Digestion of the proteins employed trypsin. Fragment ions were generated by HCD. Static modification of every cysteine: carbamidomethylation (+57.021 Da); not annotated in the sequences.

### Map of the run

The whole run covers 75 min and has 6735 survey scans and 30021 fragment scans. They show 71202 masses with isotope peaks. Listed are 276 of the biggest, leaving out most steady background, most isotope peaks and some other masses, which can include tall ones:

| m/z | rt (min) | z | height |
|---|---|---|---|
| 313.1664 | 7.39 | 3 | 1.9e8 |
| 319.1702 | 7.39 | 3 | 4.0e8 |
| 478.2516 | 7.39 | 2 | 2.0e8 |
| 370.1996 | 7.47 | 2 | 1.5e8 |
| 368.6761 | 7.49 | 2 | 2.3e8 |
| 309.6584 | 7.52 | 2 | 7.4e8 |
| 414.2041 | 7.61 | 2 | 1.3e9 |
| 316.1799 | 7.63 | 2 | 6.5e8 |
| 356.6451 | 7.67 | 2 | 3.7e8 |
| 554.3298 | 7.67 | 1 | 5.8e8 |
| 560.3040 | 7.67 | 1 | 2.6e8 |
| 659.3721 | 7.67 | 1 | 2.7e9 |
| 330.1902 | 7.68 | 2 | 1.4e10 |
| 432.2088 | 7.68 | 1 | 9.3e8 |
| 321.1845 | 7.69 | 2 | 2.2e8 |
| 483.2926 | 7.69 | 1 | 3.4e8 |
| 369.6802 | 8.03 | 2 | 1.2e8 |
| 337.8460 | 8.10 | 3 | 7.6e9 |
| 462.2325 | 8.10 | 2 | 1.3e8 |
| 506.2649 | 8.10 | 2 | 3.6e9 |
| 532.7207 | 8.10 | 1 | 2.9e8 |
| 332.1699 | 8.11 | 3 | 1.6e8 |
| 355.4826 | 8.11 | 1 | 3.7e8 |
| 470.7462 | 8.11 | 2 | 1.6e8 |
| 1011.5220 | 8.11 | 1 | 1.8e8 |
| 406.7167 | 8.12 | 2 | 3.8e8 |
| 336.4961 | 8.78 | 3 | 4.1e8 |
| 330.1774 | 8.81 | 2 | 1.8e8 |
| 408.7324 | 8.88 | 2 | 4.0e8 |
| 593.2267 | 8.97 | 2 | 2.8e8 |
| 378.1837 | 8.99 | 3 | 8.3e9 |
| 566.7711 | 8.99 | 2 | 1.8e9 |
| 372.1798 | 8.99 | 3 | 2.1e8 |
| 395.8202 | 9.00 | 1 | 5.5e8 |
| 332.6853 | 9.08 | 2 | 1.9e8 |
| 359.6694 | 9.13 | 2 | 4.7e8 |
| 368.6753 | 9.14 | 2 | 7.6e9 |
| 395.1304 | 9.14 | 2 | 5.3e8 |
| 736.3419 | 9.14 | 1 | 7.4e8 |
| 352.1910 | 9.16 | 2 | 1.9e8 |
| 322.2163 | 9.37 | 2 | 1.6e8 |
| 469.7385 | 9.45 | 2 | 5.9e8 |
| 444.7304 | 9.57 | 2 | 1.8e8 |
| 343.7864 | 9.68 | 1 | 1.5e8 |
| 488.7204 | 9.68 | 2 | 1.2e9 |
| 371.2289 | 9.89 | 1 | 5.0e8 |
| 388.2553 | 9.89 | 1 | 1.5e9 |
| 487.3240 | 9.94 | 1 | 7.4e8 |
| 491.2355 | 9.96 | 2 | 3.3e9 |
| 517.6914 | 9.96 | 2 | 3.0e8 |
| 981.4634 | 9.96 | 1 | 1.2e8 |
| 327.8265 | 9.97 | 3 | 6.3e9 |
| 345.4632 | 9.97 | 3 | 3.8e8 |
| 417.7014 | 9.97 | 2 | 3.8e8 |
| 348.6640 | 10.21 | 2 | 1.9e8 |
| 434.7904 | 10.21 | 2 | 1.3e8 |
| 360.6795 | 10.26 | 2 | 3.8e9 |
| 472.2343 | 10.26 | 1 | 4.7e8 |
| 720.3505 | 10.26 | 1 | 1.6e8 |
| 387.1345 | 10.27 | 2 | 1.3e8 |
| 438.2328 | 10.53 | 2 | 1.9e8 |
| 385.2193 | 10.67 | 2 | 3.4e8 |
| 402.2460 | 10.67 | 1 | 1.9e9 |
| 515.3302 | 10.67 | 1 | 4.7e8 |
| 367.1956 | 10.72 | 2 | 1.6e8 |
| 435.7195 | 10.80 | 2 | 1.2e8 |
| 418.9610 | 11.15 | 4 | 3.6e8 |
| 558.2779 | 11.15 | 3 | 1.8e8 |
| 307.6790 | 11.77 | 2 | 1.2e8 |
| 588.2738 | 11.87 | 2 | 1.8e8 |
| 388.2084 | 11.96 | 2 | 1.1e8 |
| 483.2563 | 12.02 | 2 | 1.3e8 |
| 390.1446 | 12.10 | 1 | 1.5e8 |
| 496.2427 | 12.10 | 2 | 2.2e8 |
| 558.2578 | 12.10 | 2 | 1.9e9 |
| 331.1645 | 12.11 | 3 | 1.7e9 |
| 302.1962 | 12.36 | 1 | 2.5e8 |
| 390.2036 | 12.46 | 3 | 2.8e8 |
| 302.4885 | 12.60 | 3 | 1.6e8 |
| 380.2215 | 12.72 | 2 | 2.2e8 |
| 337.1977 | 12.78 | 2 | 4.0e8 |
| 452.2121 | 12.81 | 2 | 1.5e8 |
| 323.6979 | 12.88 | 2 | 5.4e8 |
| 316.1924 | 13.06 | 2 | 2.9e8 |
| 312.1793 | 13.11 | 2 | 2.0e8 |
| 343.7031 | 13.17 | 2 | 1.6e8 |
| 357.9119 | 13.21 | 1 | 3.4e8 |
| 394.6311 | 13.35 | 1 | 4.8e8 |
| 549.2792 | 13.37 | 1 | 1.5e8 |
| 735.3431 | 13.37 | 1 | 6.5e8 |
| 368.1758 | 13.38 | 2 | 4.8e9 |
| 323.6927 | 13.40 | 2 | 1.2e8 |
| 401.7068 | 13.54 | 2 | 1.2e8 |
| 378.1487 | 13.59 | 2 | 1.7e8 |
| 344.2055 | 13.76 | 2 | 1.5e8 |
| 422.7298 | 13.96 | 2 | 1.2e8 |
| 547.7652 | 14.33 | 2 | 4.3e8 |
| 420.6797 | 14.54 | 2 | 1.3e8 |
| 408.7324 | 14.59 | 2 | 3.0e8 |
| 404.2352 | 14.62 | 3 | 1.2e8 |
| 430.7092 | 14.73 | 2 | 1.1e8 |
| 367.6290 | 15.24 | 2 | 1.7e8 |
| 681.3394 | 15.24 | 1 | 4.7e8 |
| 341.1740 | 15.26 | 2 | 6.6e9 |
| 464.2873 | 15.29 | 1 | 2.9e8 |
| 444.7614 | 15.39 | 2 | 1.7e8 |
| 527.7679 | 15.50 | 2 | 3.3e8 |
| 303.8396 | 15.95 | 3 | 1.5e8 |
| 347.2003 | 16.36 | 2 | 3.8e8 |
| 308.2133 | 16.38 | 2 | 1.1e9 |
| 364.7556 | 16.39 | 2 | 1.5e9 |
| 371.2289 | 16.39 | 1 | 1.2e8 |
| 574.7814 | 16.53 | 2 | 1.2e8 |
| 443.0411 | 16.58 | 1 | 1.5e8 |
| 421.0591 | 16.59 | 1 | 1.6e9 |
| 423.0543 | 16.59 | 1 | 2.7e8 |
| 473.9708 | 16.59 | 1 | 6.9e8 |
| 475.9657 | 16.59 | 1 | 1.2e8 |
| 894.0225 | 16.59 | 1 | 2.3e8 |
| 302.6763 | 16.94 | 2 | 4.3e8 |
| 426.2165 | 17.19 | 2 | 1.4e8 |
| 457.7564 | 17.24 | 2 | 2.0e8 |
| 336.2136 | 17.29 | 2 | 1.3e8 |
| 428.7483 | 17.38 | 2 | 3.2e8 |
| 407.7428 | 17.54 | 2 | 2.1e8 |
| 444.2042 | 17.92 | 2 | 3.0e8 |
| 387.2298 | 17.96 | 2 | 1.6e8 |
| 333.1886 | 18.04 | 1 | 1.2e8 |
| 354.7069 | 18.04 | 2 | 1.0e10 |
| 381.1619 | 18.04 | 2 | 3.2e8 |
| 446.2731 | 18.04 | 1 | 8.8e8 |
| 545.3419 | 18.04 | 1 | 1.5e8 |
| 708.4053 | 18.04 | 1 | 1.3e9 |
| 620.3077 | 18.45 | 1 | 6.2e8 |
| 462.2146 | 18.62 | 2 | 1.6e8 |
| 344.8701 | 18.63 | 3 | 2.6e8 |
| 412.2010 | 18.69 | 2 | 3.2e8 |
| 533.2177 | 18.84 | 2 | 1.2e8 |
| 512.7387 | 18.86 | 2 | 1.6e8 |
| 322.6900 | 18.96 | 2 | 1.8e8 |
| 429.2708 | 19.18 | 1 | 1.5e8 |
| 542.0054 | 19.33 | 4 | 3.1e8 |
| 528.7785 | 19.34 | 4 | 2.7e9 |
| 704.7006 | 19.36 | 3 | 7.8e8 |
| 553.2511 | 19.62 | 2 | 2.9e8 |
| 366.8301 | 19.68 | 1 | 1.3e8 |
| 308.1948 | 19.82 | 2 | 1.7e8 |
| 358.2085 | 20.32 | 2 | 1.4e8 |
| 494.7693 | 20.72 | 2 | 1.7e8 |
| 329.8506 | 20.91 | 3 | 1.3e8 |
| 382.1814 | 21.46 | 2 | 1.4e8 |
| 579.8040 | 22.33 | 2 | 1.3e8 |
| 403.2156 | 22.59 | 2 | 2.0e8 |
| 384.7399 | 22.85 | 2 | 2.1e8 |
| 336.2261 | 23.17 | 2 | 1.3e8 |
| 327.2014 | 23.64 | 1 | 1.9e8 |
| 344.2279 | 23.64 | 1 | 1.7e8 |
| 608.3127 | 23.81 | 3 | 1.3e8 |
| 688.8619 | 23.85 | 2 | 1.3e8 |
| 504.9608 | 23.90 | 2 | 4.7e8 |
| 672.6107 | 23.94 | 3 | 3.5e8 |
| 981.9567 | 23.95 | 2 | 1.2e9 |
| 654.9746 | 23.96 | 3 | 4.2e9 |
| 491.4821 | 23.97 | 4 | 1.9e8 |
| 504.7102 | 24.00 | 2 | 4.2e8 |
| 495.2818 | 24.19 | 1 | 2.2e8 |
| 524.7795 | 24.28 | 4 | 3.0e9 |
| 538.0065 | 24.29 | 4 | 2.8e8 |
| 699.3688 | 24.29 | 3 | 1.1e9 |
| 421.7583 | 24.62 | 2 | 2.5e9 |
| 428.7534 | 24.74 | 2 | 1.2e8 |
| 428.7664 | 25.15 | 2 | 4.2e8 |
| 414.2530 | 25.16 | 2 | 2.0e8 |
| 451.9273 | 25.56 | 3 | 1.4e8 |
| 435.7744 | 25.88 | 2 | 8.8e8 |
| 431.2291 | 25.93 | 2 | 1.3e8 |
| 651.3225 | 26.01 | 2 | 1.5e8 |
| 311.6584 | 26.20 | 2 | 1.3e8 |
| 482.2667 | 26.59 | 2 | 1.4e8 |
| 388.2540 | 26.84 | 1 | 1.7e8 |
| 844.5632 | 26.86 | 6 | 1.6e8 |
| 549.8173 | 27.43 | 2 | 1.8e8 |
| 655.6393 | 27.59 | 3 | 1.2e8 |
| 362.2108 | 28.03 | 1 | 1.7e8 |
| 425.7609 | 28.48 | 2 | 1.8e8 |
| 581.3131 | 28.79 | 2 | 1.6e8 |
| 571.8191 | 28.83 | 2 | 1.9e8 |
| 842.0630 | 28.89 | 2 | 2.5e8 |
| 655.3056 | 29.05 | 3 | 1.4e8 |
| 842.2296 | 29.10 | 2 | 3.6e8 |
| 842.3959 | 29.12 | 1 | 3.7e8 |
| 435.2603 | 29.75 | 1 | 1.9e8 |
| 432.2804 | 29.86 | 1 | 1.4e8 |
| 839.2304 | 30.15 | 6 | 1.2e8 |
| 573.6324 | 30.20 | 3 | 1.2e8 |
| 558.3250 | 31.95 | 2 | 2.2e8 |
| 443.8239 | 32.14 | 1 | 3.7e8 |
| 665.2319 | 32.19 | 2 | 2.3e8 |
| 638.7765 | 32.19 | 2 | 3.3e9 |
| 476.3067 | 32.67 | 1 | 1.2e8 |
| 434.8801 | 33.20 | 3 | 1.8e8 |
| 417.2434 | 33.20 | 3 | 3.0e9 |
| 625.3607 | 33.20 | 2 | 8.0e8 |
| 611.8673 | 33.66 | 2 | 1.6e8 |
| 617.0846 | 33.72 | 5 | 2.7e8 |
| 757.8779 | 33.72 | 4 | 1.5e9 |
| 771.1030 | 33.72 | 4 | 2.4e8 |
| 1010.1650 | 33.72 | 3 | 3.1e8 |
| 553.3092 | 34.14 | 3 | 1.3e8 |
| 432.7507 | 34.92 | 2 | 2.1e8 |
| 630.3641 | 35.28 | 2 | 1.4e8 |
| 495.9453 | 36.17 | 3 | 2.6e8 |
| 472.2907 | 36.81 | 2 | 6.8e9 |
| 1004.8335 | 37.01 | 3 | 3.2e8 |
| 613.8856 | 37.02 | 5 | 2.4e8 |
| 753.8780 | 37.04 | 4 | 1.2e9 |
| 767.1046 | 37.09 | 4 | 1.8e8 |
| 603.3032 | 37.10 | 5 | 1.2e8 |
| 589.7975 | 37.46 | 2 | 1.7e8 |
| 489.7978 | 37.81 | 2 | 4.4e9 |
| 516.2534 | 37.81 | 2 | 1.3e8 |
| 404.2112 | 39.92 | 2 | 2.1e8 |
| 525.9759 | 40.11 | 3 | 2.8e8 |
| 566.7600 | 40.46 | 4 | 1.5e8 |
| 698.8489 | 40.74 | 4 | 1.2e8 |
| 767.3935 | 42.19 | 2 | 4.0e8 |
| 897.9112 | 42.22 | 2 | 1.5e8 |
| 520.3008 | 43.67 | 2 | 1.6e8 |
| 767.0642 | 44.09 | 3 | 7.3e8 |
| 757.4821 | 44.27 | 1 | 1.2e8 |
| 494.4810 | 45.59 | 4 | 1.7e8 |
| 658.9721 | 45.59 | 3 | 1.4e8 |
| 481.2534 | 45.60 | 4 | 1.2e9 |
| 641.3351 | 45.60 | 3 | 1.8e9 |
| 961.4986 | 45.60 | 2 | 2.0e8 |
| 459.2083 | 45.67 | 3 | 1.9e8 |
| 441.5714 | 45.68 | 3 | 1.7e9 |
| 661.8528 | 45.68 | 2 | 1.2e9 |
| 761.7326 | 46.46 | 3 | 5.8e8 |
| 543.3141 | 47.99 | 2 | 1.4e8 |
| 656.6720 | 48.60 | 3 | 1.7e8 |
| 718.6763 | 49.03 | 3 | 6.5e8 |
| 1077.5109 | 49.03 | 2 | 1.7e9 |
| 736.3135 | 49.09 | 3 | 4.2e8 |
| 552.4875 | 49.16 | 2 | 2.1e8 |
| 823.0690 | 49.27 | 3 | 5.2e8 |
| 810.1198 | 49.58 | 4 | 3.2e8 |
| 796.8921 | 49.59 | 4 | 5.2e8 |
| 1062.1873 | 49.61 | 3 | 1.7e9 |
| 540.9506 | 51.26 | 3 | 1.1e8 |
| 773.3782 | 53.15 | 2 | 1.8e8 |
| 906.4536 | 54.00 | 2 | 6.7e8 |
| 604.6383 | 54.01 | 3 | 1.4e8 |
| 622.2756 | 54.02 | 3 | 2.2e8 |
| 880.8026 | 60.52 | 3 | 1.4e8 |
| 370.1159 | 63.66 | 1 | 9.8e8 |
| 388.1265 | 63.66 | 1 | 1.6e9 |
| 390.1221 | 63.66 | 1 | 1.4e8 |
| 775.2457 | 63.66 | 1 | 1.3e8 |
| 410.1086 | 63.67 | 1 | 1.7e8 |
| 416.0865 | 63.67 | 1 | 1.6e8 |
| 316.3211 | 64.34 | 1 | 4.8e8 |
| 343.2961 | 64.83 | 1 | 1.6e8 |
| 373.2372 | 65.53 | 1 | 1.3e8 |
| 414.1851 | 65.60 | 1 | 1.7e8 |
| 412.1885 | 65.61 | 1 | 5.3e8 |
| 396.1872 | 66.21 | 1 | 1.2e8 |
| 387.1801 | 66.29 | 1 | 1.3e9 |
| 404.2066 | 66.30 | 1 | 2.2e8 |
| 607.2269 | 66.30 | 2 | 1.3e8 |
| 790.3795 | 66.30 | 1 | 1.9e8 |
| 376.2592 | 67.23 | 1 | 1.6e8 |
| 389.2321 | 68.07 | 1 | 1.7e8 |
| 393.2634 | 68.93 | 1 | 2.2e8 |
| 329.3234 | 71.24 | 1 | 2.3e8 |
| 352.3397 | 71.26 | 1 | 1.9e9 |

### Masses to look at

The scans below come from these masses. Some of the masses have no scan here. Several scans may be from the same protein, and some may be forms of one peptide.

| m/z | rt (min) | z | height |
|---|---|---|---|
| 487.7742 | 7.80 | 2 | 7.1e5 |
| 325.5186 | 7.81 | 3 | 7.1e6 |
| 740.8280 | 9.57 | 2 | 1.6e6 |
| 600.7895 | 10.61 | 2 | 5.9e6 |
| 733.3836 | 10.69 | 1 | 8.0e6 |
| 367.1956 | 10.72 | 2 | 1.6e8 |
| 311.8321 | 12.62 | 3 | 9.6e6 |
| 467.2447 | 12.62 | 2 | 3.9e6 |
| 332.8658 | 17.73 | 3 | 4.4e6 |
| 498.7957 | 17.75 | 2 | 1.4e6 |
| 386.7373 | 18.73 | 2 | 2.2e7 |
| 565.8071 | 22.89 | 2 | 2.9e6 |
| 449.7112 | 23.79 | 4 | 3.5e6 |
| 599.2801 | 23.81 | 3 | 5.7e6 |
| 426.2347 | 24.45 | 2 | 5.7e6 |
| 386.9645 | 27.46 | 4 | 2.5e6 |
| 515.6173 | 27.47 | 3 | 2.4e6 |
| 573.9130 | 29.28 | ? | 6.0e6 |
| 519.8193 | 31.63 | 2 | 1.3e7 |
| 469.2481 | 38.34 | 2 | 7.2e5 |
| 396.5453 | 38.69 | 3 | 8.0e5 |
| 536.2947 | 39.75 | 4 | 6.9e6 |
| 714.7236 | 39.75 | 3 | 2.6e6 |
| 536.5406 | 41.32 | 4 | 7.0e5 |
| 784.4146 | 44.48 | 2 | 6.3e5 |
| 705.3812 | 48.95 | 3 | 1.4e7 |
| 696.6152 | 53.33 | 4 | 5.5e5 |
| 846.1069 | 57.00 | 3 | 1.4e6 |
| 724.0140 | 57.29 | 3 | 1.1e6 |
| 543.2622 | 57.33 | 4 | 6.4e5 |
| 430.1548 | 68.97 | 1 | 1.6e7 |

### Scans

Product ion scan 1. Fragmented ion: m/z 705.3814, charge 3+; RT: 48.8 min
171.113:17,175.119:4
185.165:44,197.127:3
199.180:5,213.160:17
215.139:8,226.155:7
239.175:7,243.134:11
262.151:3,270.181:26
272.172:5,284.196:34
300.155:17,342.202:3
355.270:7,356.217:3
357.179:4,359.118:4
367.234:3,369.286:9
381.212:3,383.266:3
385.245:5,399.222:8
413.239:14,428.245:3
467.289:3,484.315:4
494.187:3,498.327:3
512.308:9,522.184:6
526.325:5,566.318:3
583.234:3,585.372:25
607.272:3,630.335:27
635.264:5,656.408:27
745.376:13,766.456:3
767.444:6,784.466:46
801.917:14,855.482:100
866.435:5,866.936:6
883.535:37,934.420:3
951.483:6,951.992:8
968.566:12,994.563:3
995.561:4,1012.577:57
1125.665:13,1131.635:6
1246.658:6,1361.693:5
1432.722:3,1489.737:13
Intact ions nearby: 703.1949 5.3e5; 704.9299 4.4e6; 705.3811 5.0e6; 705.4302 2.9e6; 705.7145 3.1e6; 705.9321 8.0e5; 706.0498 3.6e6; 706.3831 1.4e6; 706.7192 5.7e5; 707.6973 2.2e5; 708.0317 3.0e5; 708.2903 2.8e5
Fragment ions: 175.12 y1 +R, 272.17 y2 +P, 630.34 y5 +PFN, 855.48 y7 +PK, 428.25 y7++, 968.57 y8 +I, 1131.64 y9 +Y, 566.32 y9++, 1246.66 y10 +D, 1361.69 y11 +D, 1432.72 y12 +A, 1489.74 y13 +G, 745.38 y13++, 801.92 y14++ +I, 866.44 y15++ +E, 951.48 y17++ +GL, 213.16 b2 +IV, 270.18 b3 +G, 383.27 b4 +L, 512.31 b5 +E, 185.17 a2, 355.27 a4, 484.32 a5, 215.14 int LE-CO, 226.16 int PK, 243.13 int LE, 300.16 int GLE, 356.22 int LEI, 357.18 int IGAD, 359.12 int GADD, 399.22 int VGLE, 413.24 int GLEI, 866.94 y15++ isotope, 951.99 y17++ isotope
Peptide: IVGLEIGADDYIPKPFNPR (confidence 0.99)
Further peaks fit a co-eluting peptide: LGLIEVQAPILSR (2+), giving 171.11 b2, 262.15 y2, 284.20 b3, 526.33 b5, 585.37 y5, 656.41 y6, 784.47 y7, 883.54 y8, 1012.58 y9, 1125.67 y10

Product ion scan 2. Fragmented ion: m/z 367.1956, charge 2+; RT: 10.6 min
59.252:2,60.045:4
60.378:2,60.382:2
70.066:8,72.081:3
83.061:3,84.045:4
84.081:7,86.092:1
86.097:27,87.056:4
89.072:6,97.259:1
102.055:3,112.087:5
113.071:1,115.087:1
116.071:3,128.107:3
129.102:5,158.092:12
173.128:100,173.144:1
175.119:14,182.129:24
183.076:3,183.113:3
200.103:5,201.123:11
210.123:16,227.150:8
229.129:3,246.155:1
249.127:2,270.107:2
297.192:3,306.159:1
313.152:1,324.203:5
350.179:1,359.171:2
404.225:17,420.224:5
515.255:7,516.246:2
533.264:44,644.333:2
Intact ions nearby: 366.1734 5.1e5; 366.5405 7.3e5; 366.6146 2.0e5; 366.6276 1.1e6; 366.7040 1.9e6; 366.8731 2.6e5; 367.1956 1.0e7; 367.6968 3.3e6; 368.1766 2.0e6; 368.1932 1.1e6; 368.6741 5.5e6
Fragment ions: 175.12 y1 +R, 246.16 y2 +A, 404.23 y4 +GT, 533.26 y5 +E, 201.12 b2 +SI, 158.09 y1-NH3, 229.13 y2-NH3, 515.26 y5-H2O, 516.25 y5-NH3, 183.11 b2-H2O, 60.05 a1, 173.13 a2, 84.05 imm(E-H2O), 86.10 imm(L/I), 102.06 imm(E), 112.09 imm(R-NH3)
Peptide: SIEGTAR (confidence 0.90)

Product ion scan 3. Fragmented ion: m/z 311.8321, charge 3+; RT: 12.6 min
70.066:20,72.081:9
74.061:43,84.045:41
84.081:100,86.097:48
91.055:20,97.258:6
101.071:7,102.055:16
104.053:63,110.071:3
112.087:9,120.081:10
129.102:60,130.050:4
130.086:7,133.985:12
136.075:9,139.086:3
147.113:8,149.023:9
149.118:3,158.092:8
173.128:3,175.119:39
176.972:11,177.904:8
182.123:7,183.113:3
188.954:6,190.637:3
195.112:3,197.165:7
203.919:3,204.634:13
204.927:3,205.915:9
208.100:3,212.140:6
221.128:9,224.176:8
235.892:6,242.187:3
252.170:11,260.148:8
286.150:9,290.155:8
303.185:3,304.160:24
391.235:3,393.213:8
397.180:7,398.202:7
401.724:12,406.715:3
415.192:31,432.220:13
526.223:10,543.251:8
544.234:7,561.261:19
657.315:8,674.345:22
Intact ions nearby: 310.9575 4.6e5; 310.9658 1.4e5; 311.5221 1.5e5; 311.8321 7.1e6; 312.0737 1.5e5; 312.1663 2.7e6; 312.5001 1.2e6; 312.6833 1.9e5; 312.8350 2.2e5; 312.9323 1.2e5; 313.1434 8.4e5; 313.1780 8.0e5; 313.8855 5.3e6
Fragment ions: 175.12 y1 +R, 304.16 y2 +E, 432.22 y3 +Q, 561.26 y4 +E, 674.35 y5 +L, 401.72 y6++ +K, 158.09 y1-NH3, 286.15 y2-H2O, 415.19 y3-NH3, 208.10 y3-NH3++, 543.25 y4-H2O, 544.23 y4-NH3, 657.32 y5-NH3, 393.21 y6-NH3++, 84.05 imm(E-H2O), 84.08 imm(K-NH3), 86.10 imm(L/I), 101.07 imm(Q), 102.06 imm(E), 104.05 imm(M), 112.09 imm(R-NH3)
Peptide: MKLEQER (confidence 0.90)
From: Arginine and glutamate-rich protein 1 (ARGLU1, Q9NWB6)

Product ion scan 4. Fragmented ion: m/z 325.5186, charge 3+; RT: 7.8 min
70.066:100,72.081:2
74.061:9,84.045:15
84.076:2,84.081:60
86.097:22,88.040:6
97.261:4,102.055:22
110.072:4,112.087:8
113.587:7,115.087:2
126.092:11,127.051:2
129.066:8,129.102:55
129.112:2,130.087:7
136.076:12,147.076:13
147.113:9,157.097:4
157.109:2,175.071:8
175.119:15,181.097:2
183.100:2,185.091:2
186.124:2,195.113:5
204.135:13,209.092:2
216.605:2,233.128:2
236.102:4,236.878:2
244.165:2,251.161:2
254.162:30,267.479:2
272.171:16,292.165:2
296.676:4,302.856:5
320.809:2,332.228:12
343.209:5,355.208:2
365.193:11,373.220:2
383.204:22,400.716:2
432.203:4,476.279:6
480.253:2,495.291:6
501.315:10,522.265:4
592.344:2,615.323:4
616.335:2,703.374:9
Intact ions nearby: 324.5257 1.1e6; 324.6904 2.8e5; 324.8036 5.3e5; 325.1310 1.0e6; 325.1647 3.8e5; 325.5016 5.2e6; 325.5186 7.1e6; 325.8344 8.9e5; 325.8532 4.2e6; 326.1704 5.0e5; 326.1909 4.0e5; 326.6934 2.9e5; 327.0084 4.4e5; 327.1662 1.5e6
Fragment ions: 147.11 y1 +K, 74.06 y1++, 204.14 y2 +G, 332.23 y3 +K, 495.29 y4 +Y, 592.34 y5 +P, 296.68 y5++, 254.16 b2 +RP, 383.20 b3 +E, 480.25 b4 +P, 129.10 y1-H2O, 130.09 y1-NH3, 186.12 y2-H2O, 703.37 y6-H2O, 400.72 y7-H2O++, 365.19 b3-H2O, 183.10 b3-H2O++, 129.11 a1, 355.21 a3, 292.17 int YK, 70.07 imm(P), 84.05 imm(E-H2O), 84.08 imm(K-NH3), 102.06 imm(E), 112.09 imm(R-NH3), 136.08 imm(Y)
Peptide: RPEPYKGK (confidence 0.99)

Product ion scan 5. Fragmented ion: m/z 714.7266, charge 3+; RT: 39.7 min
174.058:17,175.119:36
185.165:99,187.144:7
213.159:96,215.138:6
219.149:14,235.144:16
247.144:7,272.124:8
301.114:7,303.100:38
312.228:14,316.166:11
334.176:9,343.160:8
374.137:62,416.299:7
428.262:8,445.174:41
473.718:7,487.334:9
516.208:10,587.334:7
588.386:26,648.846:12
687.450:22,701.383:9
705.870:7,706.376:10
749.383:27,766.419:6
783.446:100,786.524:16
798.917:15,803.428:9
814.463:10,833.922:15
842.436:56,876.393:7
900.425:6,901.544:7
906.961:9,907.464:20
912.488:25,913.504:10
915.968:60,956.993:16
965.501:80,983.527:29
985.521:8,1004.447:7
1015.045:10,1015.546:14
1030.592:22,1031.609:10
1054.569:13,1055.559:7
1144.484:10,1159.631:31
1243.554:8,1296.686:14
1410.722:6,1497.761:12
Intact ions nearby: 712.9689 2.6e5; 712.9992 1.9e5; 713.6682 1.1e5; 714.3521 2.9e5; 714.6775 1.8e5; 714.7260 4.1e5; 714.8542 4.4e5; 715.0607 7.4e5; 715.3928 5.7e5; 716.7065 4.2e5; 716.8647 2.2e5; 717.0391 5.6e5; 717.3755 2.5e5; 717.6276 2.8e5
Fragment ions: 175.12 y1 +R, 416.30 y3 +LK, 487.33 y4 +A, 588.39 y5 +T, 687.45 y6 +V, 786.52 y7 +V, 901.54 y8 +D, 1030.59 y9 +E, 1159.63 y10 +E, 1296.69 y11 +H, 648.85 y11++, 1410.72 y12 +N, 705.87 y12++, 1497.76 y13 +S, 749.38 y13++, 798.92 y14++ +V, 842.44 y15++ +S, 915.97 y16++ +F, 965.50 y17++ +V, 1015.05 y18++ +V, 213.16 b2 +IV, 312.23 b3 +V, 983.53 b9, 833.92 y15-NH3++, 906.96 y16-H2O++, 907.46 y16-NH3++, 956.99 y17-NH3++, 185.17 a2, 219.15 int VF-CO, 247.14 int VF, 316.17 int VFS-H2O, 334.18 int VFS, 706.38 y12++ isotope, 1015.55 y18++ isotope
Peptide: IVVFSVSNHEEDVVTALKR (confidence 0.99)

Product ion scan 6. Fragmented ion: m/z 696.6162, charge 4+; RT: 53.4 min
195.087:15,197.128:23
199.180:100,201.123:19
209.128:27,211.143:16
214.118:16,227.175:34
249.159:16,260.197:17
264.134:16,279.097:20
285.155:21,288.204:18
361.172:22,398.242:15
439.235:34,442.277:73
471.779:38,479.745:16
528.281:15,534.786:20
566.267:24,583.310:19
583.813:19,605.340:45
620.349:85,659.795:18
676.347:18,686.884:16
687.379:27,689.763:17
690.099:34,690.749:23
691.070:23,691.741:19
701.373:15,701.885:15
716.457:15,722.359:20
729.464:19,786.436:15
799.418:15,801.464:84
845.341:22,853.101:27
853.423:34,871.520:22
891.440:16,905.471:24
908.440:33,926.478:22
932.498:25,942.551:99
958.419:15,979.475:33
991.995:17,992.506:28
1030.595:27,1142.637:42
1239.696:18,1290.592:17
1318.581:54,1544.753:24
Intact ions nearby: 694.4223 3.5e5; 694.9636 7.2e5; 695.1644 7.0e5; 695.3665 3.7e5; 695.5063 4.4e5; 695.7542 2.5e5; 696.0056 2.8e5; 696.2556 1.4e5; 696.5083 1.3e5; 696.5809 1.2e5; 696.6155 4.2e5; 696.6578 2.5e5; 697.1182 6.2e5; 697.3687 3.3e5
Fragment ions: 442.28 y4, 605.34 y5 +Y, 801.46 y7 +PV, 932.50 y8 +M, 1142.64 y10 +PL, 1239.70 y11 +P, 620.35 y11++, 853.10 y21+++, 227.18 b2 +II, 1544.75 b12, 926.48 b15++ +PPL, 992.00 b16++ +M, 687.38 y6-NH3, 199.18 a2, 439.24 int PPLM, 701.37 int PLMPVY
Peptide: IIMEYLDERFPHPPLMPVYPVAR (confidence 0.90)

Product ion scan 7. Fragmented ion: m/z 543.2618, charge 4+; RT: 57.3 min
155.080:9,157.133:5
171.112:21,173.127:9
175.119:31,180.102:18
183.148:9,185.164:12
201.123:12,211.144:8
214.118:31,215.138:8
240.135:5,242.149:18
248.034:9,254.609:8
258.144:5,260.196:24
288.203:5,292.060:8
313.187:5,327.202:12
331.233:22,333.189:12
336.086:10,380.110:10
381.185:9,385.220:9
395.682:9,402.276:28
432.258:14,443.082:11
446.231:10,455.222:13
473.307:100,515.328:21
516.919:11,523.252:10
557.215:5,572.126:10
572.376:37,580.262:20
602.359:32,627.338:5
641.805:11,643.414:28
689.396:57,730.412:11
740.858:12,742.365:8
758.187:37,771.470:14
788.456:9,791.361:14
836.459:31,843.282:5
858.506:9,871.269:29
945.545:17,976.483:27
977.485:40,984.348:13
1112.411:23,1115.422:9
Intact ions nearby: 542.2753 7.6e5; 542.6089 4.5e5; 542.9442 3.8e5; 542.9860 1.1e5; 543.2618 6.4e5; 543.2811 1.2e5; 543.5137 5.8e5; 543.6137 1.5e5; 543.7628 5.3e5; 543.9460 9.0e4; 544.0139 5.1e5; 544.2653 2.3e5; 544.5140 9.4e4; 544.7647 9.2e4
Fragment ions: 260.20 y2 +LK, 331.23 y3 +A, 473.31 y5 +AA, 572.38 y6 +V, 643.41 y7 +A, 771.47 y9 +GA, 858.51 y10 +S, 443.08 b3 +LM(ox)E(fe), 572.13 b4 +E, 758.19 b6 +EG, 871.27 b7 +I, 984.35 b8 +L, 1112.41 b10 +AG, 214.12 int AAA, 240.14 int GIS-H2O, 242.15 int LAG, 258.14 int GIS, 313.19 int AAVA, 327.20 int AAAL
Peptide: LM(ox)EEEGILAGISSGAAVAAALK plus an iron(III) ion in place of three protons (+52.911 Da), site not determined (confidence 0.90)

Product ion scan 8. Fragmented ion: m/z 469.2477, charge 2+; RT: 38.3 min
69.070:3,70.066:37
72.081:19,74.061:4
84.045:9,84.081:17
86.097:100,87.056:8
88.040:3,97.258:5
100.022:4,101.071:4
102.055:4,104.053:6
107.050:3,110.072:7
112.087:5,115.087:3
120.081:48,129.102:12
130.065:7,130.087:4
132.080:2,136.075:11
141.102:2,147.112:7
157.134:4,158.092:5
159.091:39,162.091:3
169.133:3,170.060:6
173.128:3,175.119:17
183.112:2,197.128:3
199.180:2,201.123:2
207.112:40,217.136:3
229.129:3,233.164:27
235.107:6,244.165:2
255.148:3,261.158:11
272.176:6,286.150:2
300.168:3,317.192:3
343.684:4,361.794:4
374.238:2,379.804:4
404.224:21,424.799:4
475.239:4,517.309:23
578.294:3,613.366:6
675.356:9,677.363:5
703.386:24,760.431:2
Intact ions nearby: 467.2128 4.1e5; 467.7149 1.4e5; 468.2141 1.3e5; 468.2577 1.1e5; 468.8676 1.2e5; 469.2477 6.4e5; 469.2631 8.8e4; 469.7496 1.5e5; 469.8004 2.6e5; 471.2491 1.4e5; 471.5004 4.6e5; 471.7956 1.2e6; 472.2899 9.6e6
Fragment ions: 175.12 y1 +R, 317.19 y3 +AA, 404.22 y4 +S, 517.31 y5 +L, 703.39 y6 +W, 235.11 b2 +SF, 158.09 y1-NH3, 229.13 y2-NH3, 300.17 y3-NH3, 343.68 y6-NH3++, 207.11 a2, 173.13 int LS-CO, 183.11 int LS-H2O, 201.12 int LS, 86.10 imm(L/I), 112.09 imm(R-NH3), 120.08 imm(F), 159.09 imm(W)
Peptide: SFWLSAAR (confidence 0.99)

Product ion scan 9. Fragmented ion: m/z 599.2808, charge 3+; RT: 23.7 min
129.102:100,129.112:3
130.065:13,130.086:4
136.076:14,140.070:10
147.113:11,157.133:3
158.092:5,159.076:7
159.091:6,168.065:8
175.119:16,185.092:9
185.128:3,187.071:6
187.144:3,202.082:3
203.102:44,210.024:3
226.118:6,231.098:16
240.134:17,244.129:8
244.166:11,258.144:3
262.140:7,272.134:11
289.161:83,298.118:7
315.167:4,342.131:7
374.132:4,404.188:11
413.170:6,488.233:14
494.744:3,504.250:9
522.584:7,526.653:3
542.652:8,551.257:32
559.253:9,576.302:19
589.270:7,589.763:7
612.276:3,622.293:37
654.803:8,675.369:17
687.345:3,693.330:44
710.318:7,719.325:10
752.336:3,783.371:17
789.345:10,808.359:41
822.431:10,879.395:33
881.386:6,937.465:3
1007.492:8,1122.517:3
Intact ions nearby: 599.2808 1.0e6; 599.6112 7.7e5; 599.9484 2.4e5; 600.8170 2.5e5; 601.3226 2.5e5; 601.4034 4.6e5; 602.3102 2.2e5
Fragment ions: 175.12 y1 +R, 289.16 y2 +N, 404.19 y3 +D, 551.26 y4 +F, 622.29 y5 +A, 693.33 y6 +A, 808.36 y7 +D, 879.40 y8 +A, 1007.49 y9 +K, 504.25 y9++, 1122.52 y10 +D, 654.80 y11++ +W, 719.33 y12++ +E, 783.37 y13++ +K, 522.58 y13+++, 231.10 b2 +TE, 488.23 b4 +KE, 789.35 b6 +WD, 494.74 b8++ +KA, 158.09 y1-NH3, 272.13 y2-NH3, 710.32 y12-H2O++, 203.10 a2, 159.08 int AD-CO, 187.07 int AD, 240.13 int EK-H2O, 244.13 int DK, 258.14 int EK, 315.17 int DKA, 559.25 int KEWD, 129.11 imm(R), 159.09 imm(W)
Peptide: TEKEWDKADAAFDNR (confidence 0.99)

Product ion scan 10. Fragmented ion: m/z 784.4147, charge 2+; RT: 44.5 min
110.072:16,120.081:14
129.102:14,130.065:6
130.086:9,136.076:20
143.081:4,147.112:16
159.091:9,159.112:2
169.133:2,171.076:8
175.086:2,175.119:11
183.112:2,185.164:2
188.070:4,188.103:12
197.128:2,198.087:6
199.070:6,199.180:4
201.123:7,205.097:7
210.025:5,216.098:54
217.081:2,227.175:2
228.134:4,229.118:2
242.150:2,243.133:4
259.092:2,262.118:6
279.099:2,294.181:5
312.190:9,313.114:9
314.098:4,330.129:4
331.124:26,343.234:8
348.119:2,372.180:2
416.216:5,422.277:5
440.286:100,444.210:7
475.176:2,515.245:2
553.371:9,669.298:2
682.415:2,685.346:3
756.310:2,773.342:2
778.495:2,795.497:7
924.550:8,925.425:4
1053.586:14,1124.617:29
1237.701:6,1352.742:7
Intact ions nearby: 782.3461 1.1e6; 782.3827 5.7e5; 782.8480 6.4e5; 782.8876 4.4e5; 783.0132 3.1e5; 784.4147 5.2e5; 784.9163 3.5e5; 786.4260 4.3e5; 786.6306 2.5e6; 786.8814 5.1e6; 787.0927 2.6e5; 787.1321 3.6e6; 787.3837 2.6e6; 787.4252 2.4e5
Fragment ions: none made
Peptide: unknown

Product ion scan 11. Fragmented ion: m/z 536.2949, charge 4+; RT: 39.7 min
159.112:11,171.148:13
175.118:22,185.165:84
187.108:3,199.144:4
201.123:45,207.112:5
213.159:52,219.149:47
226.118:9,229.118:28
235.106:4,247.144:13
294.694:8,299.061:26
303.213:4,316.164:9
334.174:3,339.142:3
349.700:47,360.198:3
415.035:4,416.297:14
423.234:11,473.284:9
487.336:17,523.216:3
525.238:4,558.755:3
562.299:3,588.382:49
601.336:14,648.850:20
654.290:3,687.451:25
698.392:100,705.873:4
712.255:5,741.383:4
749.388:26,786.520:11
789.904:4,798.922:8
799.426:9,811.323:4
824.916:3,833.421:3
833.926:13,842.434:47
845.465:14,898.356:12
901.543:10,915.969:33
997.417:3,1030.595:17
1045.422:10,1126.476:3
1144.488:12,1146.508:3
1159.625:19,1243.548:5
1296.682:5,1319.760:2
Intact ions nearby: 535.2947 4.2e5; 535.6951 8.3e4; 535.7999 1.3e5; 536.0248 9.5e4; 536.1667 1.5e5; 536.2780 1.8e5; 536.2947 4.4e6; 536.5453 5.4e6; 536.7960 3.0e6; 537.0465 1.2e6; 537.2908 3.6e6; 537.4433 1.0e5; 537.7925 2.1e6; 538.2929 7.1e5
The same neutral mass as scan 5, in a different charge state and at about the same time. The peaks in common include that scan's y10, y11, y11++, y12++, y13++, y14++, y15++ and y16++.
Fragment ions: 175.12 y1 +R, 303.21 y2 +K, 416.30 y3 +L, 487.34 y4 +A, 588.38 y5 +T, 294.69 y5++, 687.45 y6 +V, 786.52 y7 +V, 901.54 y8 +D, 1030.60 y9 +E, 1159.63 y10 +E, 1296.68 y11 +H, 648.85 y11++, 705.87 y12++ +N, 749.39 y13++ +S, 798.92 y14++ +V, 842.43 y15++ +S, 915.97 y16++ +F, 213.16 b2 +IV, 789.90 y14-H2O++, 833.42 y15-H2O++, 833.93 y15-NH3++, 185.17 a2, 159.11 int SV-CO, 171.15 int VV-CO, 187.11 int SV, 199.14 int VV, 201.12 int VT, 207.11 int FS-CO, 219.15 int VF-CO, 235.11 int FS, 247.14 int VF, 316.16 int VFS-H2O, 334.17 int VFS, 339.14 int SNH, 799.43 y14++ isotope
Peptide: IVVFSVSNHEEDVVTALKR (confidence 0.99)
Further peaks fit a co-eluting peptide: DLFPQIGQR (2+), giving 229.12 b2, 360.20 y3, 473.28 y4, 601.34 y5, 698.39 y6, 845.47 y7

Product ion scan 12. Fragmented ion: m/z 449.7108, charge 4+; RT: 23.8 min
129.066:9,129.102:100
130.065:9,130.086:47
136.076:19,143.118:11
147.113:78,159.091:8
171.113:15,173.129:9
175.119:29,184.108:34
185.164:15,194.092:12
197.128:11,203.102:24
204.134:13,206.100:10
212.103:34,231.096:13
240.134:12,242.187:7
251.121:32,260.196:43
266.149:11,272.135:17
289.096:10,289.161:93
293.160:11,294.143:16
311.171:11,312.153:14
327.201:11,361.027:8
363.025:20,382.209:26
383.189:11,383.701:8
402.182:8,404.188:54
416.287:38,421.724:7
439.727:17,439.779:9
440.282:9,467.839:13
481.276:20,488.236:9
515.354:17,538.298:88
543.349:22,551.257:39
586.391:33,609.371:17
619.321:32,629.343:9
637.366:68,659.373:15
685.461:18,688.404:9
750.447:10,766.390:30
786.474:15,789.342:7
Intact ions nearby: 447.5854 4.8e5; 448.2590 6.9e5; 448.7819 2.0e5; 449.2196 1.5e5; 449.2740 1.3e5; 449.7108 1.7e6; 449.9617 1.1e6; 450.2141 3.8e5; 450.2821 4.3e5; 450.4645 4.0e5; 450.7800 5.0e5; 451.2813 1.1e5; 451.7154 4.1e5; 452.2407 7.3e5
Same neutral mass as scan 9, in a different charge state and at about the same time. The peaks in common include that scan's b2, b4, b6, y1, y2, y3 and y4.
Fragment ions: 175.12 y1 +R, 289.16 y2 +N, 404.19 y3 +D, 551.26 y4 +F, 231.10 b2 +TE, 488.24 b4 +KE, 789.34 b6 +WD, 272.14 y2-NH3, 203.10 a2, 159.09 imm(W)
Peptide: TEKEWDKADAAFDNR (confidence 0.99)

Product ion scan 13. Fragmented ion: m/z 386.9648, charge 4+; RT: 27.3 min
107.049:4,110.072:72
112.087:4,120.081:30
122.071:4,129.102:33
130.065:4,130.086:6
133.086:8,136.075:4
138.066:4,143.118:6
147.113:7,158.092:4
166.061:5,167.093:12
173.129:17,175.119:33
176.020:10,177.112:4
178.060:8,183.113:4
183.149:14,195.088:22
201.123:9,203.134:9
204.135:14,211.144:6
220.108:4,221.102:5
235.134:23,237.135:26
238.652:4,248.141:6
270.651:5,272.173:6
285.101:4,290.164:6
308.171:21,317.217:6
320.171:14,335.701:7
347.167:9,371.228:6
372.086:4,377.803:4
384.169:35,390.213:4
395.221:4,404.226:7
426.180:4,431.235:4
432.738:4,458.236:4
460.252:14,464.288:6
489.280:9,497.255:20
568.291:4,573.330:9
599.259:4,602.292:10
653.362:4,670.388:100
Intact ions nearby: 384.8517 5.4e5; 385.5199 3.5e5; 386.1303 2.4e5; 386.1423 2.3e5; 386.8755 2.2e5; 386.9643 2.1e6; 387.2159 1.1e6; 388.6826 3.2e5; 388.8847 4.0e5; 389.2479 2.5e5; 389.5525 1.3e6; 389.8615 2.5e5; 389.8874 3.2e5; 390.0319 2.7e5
Fragment ions: 175.12 y1 +R, 347.17 y3 +GD, 460.25 y4 +L, 573.33 y5 +I, 670.39 y6 +P, 335.70 y6++, 404.23 y7++ +H, 432.74 y8++ +G, 489.28 y9++ +L, 237.14 b2 +VH, 384.17 b3 +M(ox), 497.26 b4 +L, 568.29 b5 +A, 158.09 y1-NH3, 653.36 y6-NH3, 395.22 y7-H2O++, 320.17 b3-CH4SO, 167.09 int GH-CO, 183.15 int PI-CO, 195.09 int GH, 211.14 int PI, 285.10 int HM(ox), 308.17 int LGH, 110.07 imm(H), 112.09 imm(R-NH3)
Peptide: VHM(ox)LALGHPILGDR (confidence 0.99)

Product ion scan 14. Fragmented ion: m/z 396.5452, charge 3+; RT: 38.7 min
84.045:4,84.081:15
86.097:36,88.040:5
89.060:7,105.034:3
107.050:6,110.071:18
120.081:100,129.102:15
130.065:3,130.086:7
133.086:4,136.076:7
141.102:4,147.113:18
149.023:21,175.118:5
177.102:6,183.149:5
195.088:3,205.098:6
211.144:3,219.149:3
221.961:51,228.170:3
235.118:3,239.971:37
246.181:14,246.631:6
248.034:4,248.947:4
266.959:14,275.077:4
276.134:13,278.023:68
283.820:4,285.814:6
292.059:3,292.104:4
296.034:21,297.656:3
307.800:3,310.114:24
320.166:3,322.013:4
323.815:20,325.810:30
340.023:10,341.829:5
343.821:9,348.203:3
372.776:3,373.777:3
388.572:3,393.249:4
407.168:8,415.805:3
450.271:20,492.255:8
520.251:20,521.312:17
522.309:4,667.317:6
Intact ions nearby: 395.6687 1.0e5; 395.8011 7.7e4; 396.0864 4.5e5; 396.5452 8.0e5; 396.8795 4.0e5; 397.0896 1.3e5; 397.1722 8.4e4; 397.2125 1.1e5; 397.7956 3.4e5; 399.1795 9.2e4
Fragment ions: 147.11 y1 +K, 246.18 y2 +V, 393.25 y3 +F, 450.27 y4 +G, 521.31 y5 +A, 310.11 b3 +DGH, 407.17 b4 +P, 520.25 b5 +L, 667.32 b6 +F, 129.10 y1-H2O, 130.09 y1-NH3, 228.17 y2-H2O, 292.10 b3-H2O, 88.04 a1, 492.26 a5, 276.13 int FAG, 348.20 int HPL, 84.08 imm(K-NH3), 86.10 imm(L/I), 110.07 imm(H), 120.08 imm(F)
Peptide: DGHPLFAGFVK (confidence 0.99)

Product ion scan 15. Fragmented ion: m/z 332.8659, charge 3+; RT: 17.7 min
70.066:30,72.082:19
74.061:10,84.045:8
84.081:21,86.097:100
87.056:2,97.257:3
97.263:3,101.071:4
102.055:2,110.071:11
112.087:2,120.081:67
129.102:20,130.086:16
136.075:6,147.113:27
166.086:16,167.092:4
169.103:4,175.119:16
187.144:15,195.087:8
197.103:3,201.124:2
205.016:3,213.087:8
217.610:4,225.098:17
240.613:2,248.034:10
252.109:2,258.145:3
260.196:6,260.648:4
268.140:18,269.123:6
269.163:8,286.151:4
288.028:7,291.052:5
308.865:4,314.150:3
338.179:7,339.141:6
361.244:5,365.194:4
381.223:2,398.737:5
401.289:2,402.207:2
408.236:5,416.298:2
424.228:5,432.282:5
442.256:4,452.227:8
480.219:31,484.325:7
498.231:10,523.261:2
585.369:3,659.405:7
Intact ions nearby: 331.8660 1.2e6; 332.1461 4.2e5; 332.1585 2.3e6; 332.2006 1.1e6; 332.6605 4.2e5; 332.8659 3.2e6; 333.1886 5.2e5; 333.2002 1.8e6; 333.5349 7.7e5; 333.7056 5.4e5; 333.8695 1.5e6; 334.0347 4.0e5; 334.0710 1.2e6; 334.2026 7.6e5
Fragment ions: 147.11 y1 +K, 74.06 y1++, 260.20 y2 +L, 361.24 y3 +T, 432.28 y4 +A, 659.41 y6 +NI, 398.74 y7++ +H, 442.26 y8++ +S, 201.12 b2 +LS, 338.18 b3 +H, 452.23 b4 +N, 129.10 y1-H2O, 130.09 y1-NH3, 217.61 b4-H2O++, 424.23 a4, 339.14 int SHN, 365.19 int HNI, 84.08 imm(K-NH3), 86.10 imm(L/I), 87.06 imm(N), 110.07 imm(H)
Peptide: LSHNIATLK (confidence 0.99)

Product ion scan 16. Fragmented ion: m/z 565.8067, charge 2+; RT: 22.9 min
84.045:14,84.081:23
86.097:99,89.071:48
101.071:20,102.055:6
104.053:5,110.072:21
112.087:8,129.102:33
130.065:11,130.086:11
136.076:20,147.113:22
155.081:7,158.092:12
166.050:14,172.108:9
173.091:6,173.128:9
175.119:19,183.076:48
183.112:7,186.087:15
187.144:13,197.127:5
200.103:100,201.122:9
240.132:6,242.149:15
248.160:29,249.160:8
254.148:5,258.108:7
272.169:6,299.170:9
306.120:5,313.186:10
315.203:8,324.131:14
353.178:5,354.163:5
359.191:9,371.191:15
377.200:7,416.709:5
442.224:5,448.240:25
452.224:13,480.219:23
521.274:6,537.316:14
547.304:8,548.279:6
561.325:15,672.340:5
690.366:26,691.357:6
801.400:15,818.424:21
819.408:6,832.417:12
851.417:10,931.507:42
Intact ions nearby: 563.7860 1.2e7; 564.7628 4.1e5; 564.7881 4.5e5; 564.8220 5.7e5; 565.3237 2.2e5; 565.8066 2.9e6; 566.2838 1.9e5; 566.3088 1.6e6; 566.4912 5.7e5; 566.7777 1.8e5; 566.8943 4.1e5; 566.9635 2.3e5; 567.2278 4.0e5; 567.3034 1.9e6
Fragment ions: 147.11 y1 +K, 248.16 y2 +T, 377.20 y3 +Q(deam), 448.24 y4 +A, 561.33 y5 +I, 690.37 y6 +E, 818.42 y7 +Q, 931.51 y8 +L, 200.10 b2 +AQ, 313.19 b3 +L, 129.10 y1-H2O, 130.09 y1-NH3, 359.19 y3-H2O, 801.40 y7-NH3, 183.08 b2-NH3, 172.11 a2, 242.15 int QL, 258.11 int QE, 353.18 int LQE-H2O, 371.19 int LQE, 84.05 imm(E-H2O), 84.08 imm(K-NH3), 86.10 imm(L/I), 101.07 imm(Q), 102.06 imm(E)
Peptide: AQLQEIAQ(deam)TK (confidence 0.99)

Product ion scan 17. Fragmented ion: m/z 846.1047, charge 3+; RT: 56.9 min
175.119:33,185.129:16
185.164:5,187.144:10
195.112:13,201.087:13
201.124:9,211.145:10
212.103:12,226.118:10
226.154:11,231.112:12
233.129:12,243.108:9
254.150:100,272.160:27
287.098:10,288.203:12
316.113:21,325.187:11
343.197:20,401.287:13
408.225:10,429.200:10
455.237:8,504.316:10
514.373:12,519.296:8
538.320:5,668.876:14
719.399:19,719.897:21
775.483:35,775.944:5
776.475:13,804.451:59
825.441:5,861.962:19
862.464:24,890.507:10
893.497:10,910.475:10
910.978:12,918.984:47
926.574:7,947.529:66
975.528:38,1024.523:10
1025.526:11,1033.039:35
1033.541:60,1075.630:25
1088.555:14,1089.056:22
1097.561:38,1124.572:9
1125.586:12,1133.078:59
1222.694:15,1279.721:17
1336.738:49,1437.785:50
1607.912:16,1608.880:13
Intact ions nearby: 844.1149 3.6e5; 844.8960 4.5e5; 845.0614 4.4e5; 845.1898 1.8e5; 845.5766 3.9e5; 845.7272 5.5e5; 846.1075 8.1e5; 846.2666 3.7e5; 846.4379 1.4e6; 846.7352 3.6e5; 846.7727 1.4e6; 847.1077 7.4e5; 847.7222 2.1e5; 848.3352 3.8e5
Fragment ions: 175.12 y1 +R, 288.20 y2 +I, 401.29 y3 +L, 514.37 y4 +L, 775.48 y6 +NF, 890.51 y7 +D, 947.53 y8 +G, 1075.63 y9 +K, 538.32 y9++, 1222.69 y10 +F, 1279.72 y11 +G, 1336.74 y12 +G, 668.88 y12++, 1437.79 y13 +T, 719.40 y13++, 775.94 y14++ +L, 1607.91 y15 +G, 804.45 y15++, 861.96 y16++ +D, 918.98 y17++ +N, 975.53 y18++ +L, 1033.04 y19++ +D, 1097.56 y20++ +E, 1133.08 y21++ +A, 272.16 b3 +GTI, 343.20 b4 +A, 910.48 y17-NH3++, 1024.52 y19-NH3++, 1088.56 y20-H2O++, 1089.06 y20-NH3++, 1124.57 y21-NH3++, 254.15 b3-H2O, 325.19 b4-H2O, 185.13 int IA, 201.09 int AE, 287.10 int NDG, 316.11 int AED, 429.20 int IAED, 719.90 y13++ isotope, 862.46 y16++ isotope, 910.98 y17-NH3++ isotope, 1033.54 y19++ isotope
Peptide: GTIAEDLNDGLTGGFKGDNFLLIR (confidence 0.99)

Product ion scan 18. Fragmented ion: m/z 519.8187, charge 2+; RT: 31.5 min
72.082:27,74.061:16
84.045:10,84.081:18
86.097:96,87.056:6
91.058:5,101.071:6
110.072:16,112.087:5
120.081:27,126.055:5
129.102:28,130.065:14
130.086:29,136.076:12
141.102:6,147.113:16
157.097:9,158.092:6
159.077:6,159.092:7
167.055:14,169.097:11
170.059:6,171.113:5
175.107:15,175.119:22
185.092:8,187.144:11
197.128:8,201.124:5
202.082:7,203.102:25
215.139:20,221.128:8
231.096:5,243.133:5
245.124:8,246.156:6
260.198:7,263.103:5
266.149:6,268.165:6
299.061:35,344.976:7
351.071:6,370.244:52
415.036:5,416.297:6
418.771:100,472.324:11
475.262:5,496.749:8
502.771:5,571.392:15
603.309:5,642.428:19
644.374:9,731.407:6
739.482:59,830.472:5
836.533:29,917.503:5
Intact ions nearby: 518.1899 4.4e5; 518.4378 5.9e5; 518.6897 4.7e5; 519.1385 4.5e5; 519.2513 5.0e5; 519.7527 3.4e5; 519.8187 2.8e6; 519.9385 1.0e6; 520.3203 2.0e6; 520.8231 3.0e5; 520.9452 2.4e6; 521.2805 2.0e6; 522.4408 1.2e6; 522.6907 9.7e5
Fragment ions: 175.12 y1 +R, 246.16 y2 +A, 472.32 y4 +LL, 571.39 y5 +V, 642.43 y6 +A, 739.48 y7 +P, 370.24 y7++, 836.53 y8 +P, 418.77 y8++, 203.10 b2 +TT, 158.09 y1-NH3, 185.09 b2-H2O, 74.06 a1, 175.11 a2, 141.10 int PA-CO, 169.10 int PA, 171.11 int AV, 266.15 int PPA, 268.17 int PAV, 72.08 imm(V), 86.10 imm(L/I), 112.09 imm(R-NH3)
Peptide: TTPPAVLLAR (confidence 0.99)

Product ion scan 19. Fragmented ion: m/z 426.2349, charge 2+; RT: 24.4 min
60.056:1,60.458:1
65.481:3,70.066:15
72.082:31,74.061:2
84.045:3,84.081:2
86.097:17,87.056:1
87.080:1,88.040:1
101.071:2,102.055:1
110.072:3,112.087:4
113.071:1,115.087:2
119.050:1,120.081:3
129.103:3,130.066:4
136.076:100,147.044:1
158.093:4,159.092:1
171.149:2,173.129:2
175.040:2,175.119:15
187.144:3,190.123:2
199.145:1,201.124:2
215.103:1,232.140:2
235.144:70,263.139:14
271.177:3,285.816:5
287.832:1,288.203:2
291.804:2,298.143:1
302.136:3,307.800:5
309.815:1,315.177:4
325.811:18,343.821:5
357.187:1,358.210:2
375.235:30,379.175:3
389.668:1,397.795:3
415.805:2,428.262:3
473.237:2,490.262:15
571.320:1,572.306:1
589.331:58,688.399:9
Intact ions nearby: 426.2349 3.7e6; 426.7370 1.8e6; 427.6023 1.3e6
Fragment ions: 175.12 y1 +R, 288.20 y2 +L, 375.24 y3 +S, 490.26 y4 +D, 589.33 y5 +V, 688.40 y6 +V, 263.14 b2 +YV, 158.09 y1-NH3, 271.18 y2-NH3, 358.21 y3-NH3, 473.24 y4-NH3, 571.32 y5-H2O, 572.31 y5-NH3, 235.14 a2, 171.15 int VV-CO, 173.13 int SL-CO, 199.15 int VV, 201.12 int SL, 215.10 int VD, 302.14 int VDS, 72.08 imm(V), 86.10 imm(L/I), 88.04 imm(D), 112.09 imm(R-NH3), 136.08 imm(Y)
Peptide: YVVDSLR (confidence 0.99)

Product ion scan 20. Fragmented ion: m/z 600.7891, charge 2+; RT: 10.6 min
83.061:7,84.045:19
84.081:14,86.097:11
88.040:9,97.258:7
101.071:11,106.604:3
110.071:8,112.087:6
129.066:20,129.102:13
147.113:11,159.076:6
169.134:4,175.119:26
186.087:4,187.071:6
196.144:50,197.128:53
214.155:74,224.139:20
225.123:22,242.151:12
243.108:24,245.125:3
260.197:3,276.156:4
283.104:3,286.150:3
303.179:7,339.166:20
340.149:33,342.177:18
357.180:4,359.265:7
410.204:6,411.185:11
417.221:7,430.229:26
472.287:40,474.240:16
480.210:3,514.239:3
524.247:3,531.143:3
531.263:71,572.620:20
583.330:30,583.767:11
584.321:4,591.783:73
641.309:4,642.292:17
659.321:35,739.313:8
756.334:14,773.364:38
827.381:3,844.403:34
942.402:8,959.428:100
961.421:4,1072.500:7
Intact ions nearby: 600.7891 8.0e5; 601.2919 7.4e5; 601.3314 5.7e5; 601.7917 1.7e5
Fragment ions: none made
Peptide: none found

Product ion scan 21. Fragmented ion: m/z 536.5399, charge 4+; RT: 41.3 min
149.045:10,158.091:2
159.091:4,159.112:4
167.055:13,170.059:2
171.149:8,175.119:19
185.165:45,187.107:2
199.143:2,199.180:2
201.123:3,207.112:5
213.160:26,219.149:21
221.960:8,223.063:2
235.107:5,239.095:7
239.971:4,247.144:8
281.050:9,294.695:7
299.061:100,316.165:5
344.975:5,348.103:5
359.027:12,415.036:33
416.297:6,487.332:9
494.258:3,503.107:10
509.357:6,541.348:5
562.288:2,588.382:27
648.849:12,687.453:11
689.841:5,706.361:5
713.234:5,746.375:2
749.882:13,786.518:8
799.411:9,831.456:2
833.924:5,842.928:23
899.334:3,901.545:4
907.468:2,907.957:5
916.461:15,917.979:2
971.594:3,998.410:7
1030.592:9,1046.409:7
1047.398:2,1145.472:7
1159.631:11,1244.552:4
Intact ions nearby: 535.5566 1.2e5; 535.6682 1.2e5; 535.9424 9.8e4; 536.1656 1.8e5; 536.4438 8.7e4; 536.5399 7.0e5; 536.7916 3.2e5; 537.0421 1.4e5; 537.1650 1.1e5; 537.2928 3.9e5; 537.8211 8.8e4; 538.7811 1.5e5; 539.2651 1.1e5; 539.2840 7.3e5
Against scan 5, this peptide measures about 0.97 Da heavier. Shared peaks include that scan's y4, y5, y6, y7, y8, y9, y10 and y11++. Moved by the same mass, divided by the ion's charge: that scan's y12++ to 706.36, y13++ to 749.88, y14++ to 799.41, y15++ to 842.93, y16++ to 916.46.
Fragment ions: 175.12 y1 +R, 416.30 y3 +LK, 487.33 y4 +A, 588.38 y5 +T, 294.70 y5++, 687.45 y6 +V, 786.52 y7 +V, 901.55 y8 +D, 1030.59 y9 +E, 1159.63 y10 +E, 648.85 y11++ +H, 706.36 y12++ +N(deam), 749.88 y13++ +S, 799.41 y14++ +V, 842.93 y15++ +S, 562.29 y15+++, 916.46 y16++ +F, 213.16 b2 +IV, 158.09 y1-NH3, 833.92 y15-H2O++, 907.96 y16-NH3++, 185.17 a2, 159.11 int SV-CO, 171.15 int VV-CO, 187.11 int SV, 199.14 int VV, 201.12 int VT, 207.11 int FS-CO, 219.15 int VF-CO, 235.11 int FS, 247.14 int VF
Peptide: IVVFSVSN(deam)HEEDVVTALKR (confidence 0.99)

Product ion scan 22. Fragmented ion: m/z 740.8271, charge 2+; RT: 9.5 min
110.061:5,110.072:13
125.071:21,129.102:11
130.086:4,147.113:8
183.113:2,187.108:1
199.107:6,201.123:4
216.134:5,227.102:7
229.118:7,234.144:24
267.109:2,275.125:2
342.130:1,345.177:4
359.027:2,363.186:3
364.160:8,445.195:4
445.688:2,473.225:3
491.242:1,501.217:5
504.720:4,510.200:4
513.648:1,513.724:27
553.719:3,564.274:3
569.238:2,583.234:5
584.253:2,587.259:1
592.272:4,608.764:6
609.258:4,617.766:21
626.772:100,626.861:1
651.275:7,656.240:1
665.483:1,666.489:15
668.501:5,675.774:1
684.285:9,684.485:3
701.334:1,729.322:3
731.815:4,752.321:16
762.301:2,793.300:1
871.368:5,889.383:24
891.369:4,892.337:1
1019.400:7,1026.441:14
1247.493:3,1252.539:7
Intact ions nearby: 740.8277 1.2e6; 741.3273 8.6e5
Fragment ions: none made
Peptide: no confident match

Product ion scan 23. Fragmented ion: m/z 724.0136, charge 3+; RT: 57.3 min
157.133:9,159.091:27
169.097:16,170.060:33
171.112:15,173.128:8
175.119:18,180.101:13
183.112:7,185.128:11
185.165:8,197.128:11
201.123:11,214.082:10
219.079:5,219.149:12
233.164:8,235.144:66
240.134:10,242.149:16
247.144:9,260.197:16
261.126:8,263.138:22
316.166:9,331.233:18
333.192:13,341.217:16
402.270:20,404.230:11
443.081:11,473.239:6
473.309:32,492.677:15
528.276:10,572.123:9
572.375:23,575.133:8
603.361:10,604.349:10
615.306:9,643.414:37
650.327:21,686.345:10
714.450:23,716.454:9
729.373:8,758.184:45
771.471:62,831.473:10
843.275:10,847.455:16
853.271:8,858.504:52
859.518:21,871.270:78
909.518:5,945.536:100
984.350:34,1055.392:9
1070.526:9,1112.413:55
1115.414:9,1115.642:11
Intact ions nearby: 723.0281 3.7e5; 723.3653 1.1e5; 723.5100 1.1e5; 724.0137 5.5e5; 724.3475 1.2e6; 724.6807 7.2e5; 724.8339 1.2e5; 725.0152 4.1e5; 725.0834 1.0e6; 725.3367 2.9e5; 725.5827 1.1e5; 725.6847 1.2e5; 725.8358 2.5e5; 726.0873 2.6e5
Same neutral mass as scan 7, in a different charge state and at about the same time. The peaks in common include scan 7's b10, y2, y3, y5, y6, y7, y9 and y10.
Fragment ions: 260.20 y2 +LK, 331.23 y3 +A, 402.27 y4 +A, 473.31 y5 +A, 572.38 y6 +V, 643.41 y7 +A, 714.45 y8 +A, 771.47 y9 +G, 858.50 y10 +S, 945.54 y11 +S, 1115.64 y13 +GI, 261.13 b2 +LM(ox), 443.08 b3 +E(fe), 572.12 b4 +E, 758.18 b6 +EG, 871.27 b7 +I, 984.35 b8 +L, 1055.39 b9 +A, 1112.41 b10 +G, 197.13 b2-CH4SO, 843.28 a7, 157.13 int LA-CO, 171.11 int GI, 173.13 int IS-CO, 183.11 int IS-H2O, 185.13 int LA, 201.12 int IS, 242.15 int LAG
Peptide: LM(ox)EEEGILAGISSGAAVAAALK, carrying an iron(III) ion in place of three protons (+52.911 Da) at an undetermined site (confidence 0.90)

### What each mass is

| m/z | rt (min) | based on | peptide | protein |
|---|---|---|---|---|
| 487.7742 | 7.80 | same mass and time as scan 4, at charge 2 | RPEPYKGK | - |
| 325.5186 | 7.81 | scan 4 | RPEPYKGK | - |
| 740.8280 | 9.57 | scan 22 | not assigned | - |
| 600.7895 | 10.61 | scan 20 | not assigned | - |
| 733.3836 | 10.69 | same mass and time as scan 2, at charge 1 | SIEGTAR | - |
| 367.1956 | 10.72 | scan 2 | SIEGTAR | - |
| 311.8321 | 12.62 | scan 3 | MKLEQER | ARGLU1 |
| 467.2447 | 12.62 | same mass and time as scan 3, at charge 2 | MKLEQER | ARGLU1 |
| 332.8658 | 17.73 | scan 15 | LSHNIATLK | - |
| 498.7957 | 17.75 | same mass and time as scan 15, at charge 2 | LSHNIATLK | - |
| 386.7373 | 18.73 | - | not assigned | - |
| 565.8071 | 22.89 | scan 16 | AQLQEIAQ(deam)TK | - |
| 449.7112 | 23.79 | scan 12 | TEKEWDKADAAFDNR | - |
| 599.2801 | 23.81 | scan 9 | TEKEWDKADAAFDNR | - |
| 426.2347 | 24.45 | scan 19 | YVVDSLR | - |
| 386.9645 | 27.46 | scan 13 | VHM(ox)LALGHPILGDR | - |
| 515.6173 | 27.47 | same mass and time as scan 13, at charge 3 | VHM(ox)LALGHPILGDR | - |
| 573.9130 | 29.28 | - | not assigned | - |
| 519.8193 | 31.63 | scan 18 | TTPPAVLLAR | - |
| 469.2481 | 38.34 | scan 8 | SFWLSAAR | - |
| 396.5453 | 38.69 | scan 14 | DGHPLFAGFVK | - |
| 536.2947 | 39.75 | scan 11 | IVVFSVSNHEEDVVTALKR | - |
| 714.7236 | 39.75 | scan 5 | IVVFSVSNHEEDVVTALKR | - |
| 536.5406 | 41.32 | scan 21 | IVVFSVSN(deam)HEEDVVTALKR | - |
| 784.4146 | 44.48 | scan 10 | not assigned | - |
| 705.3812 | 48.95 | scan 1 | IVGLEIGADDYIPKPFNPR | - |
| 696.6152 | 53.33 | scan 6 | IIMEYLDERFPHPPLMPVYPVAR | - |
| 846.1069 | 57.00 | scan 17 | GTIAEDLNDGLTGGFKGDNFLLIR | - |
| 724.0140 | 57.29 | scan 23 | LM(ox)EEEGILAGISSGAAVAAALK and an iron(III) ion in place of three protons (+52.911 Da), position not fixed by the fragments | - |
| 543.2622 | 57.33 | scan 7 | LM(ox)EEEGILAGISSGAAVAAALK + an iron(III) ion in place of three protons (+52.911 Da) (site open) | - |
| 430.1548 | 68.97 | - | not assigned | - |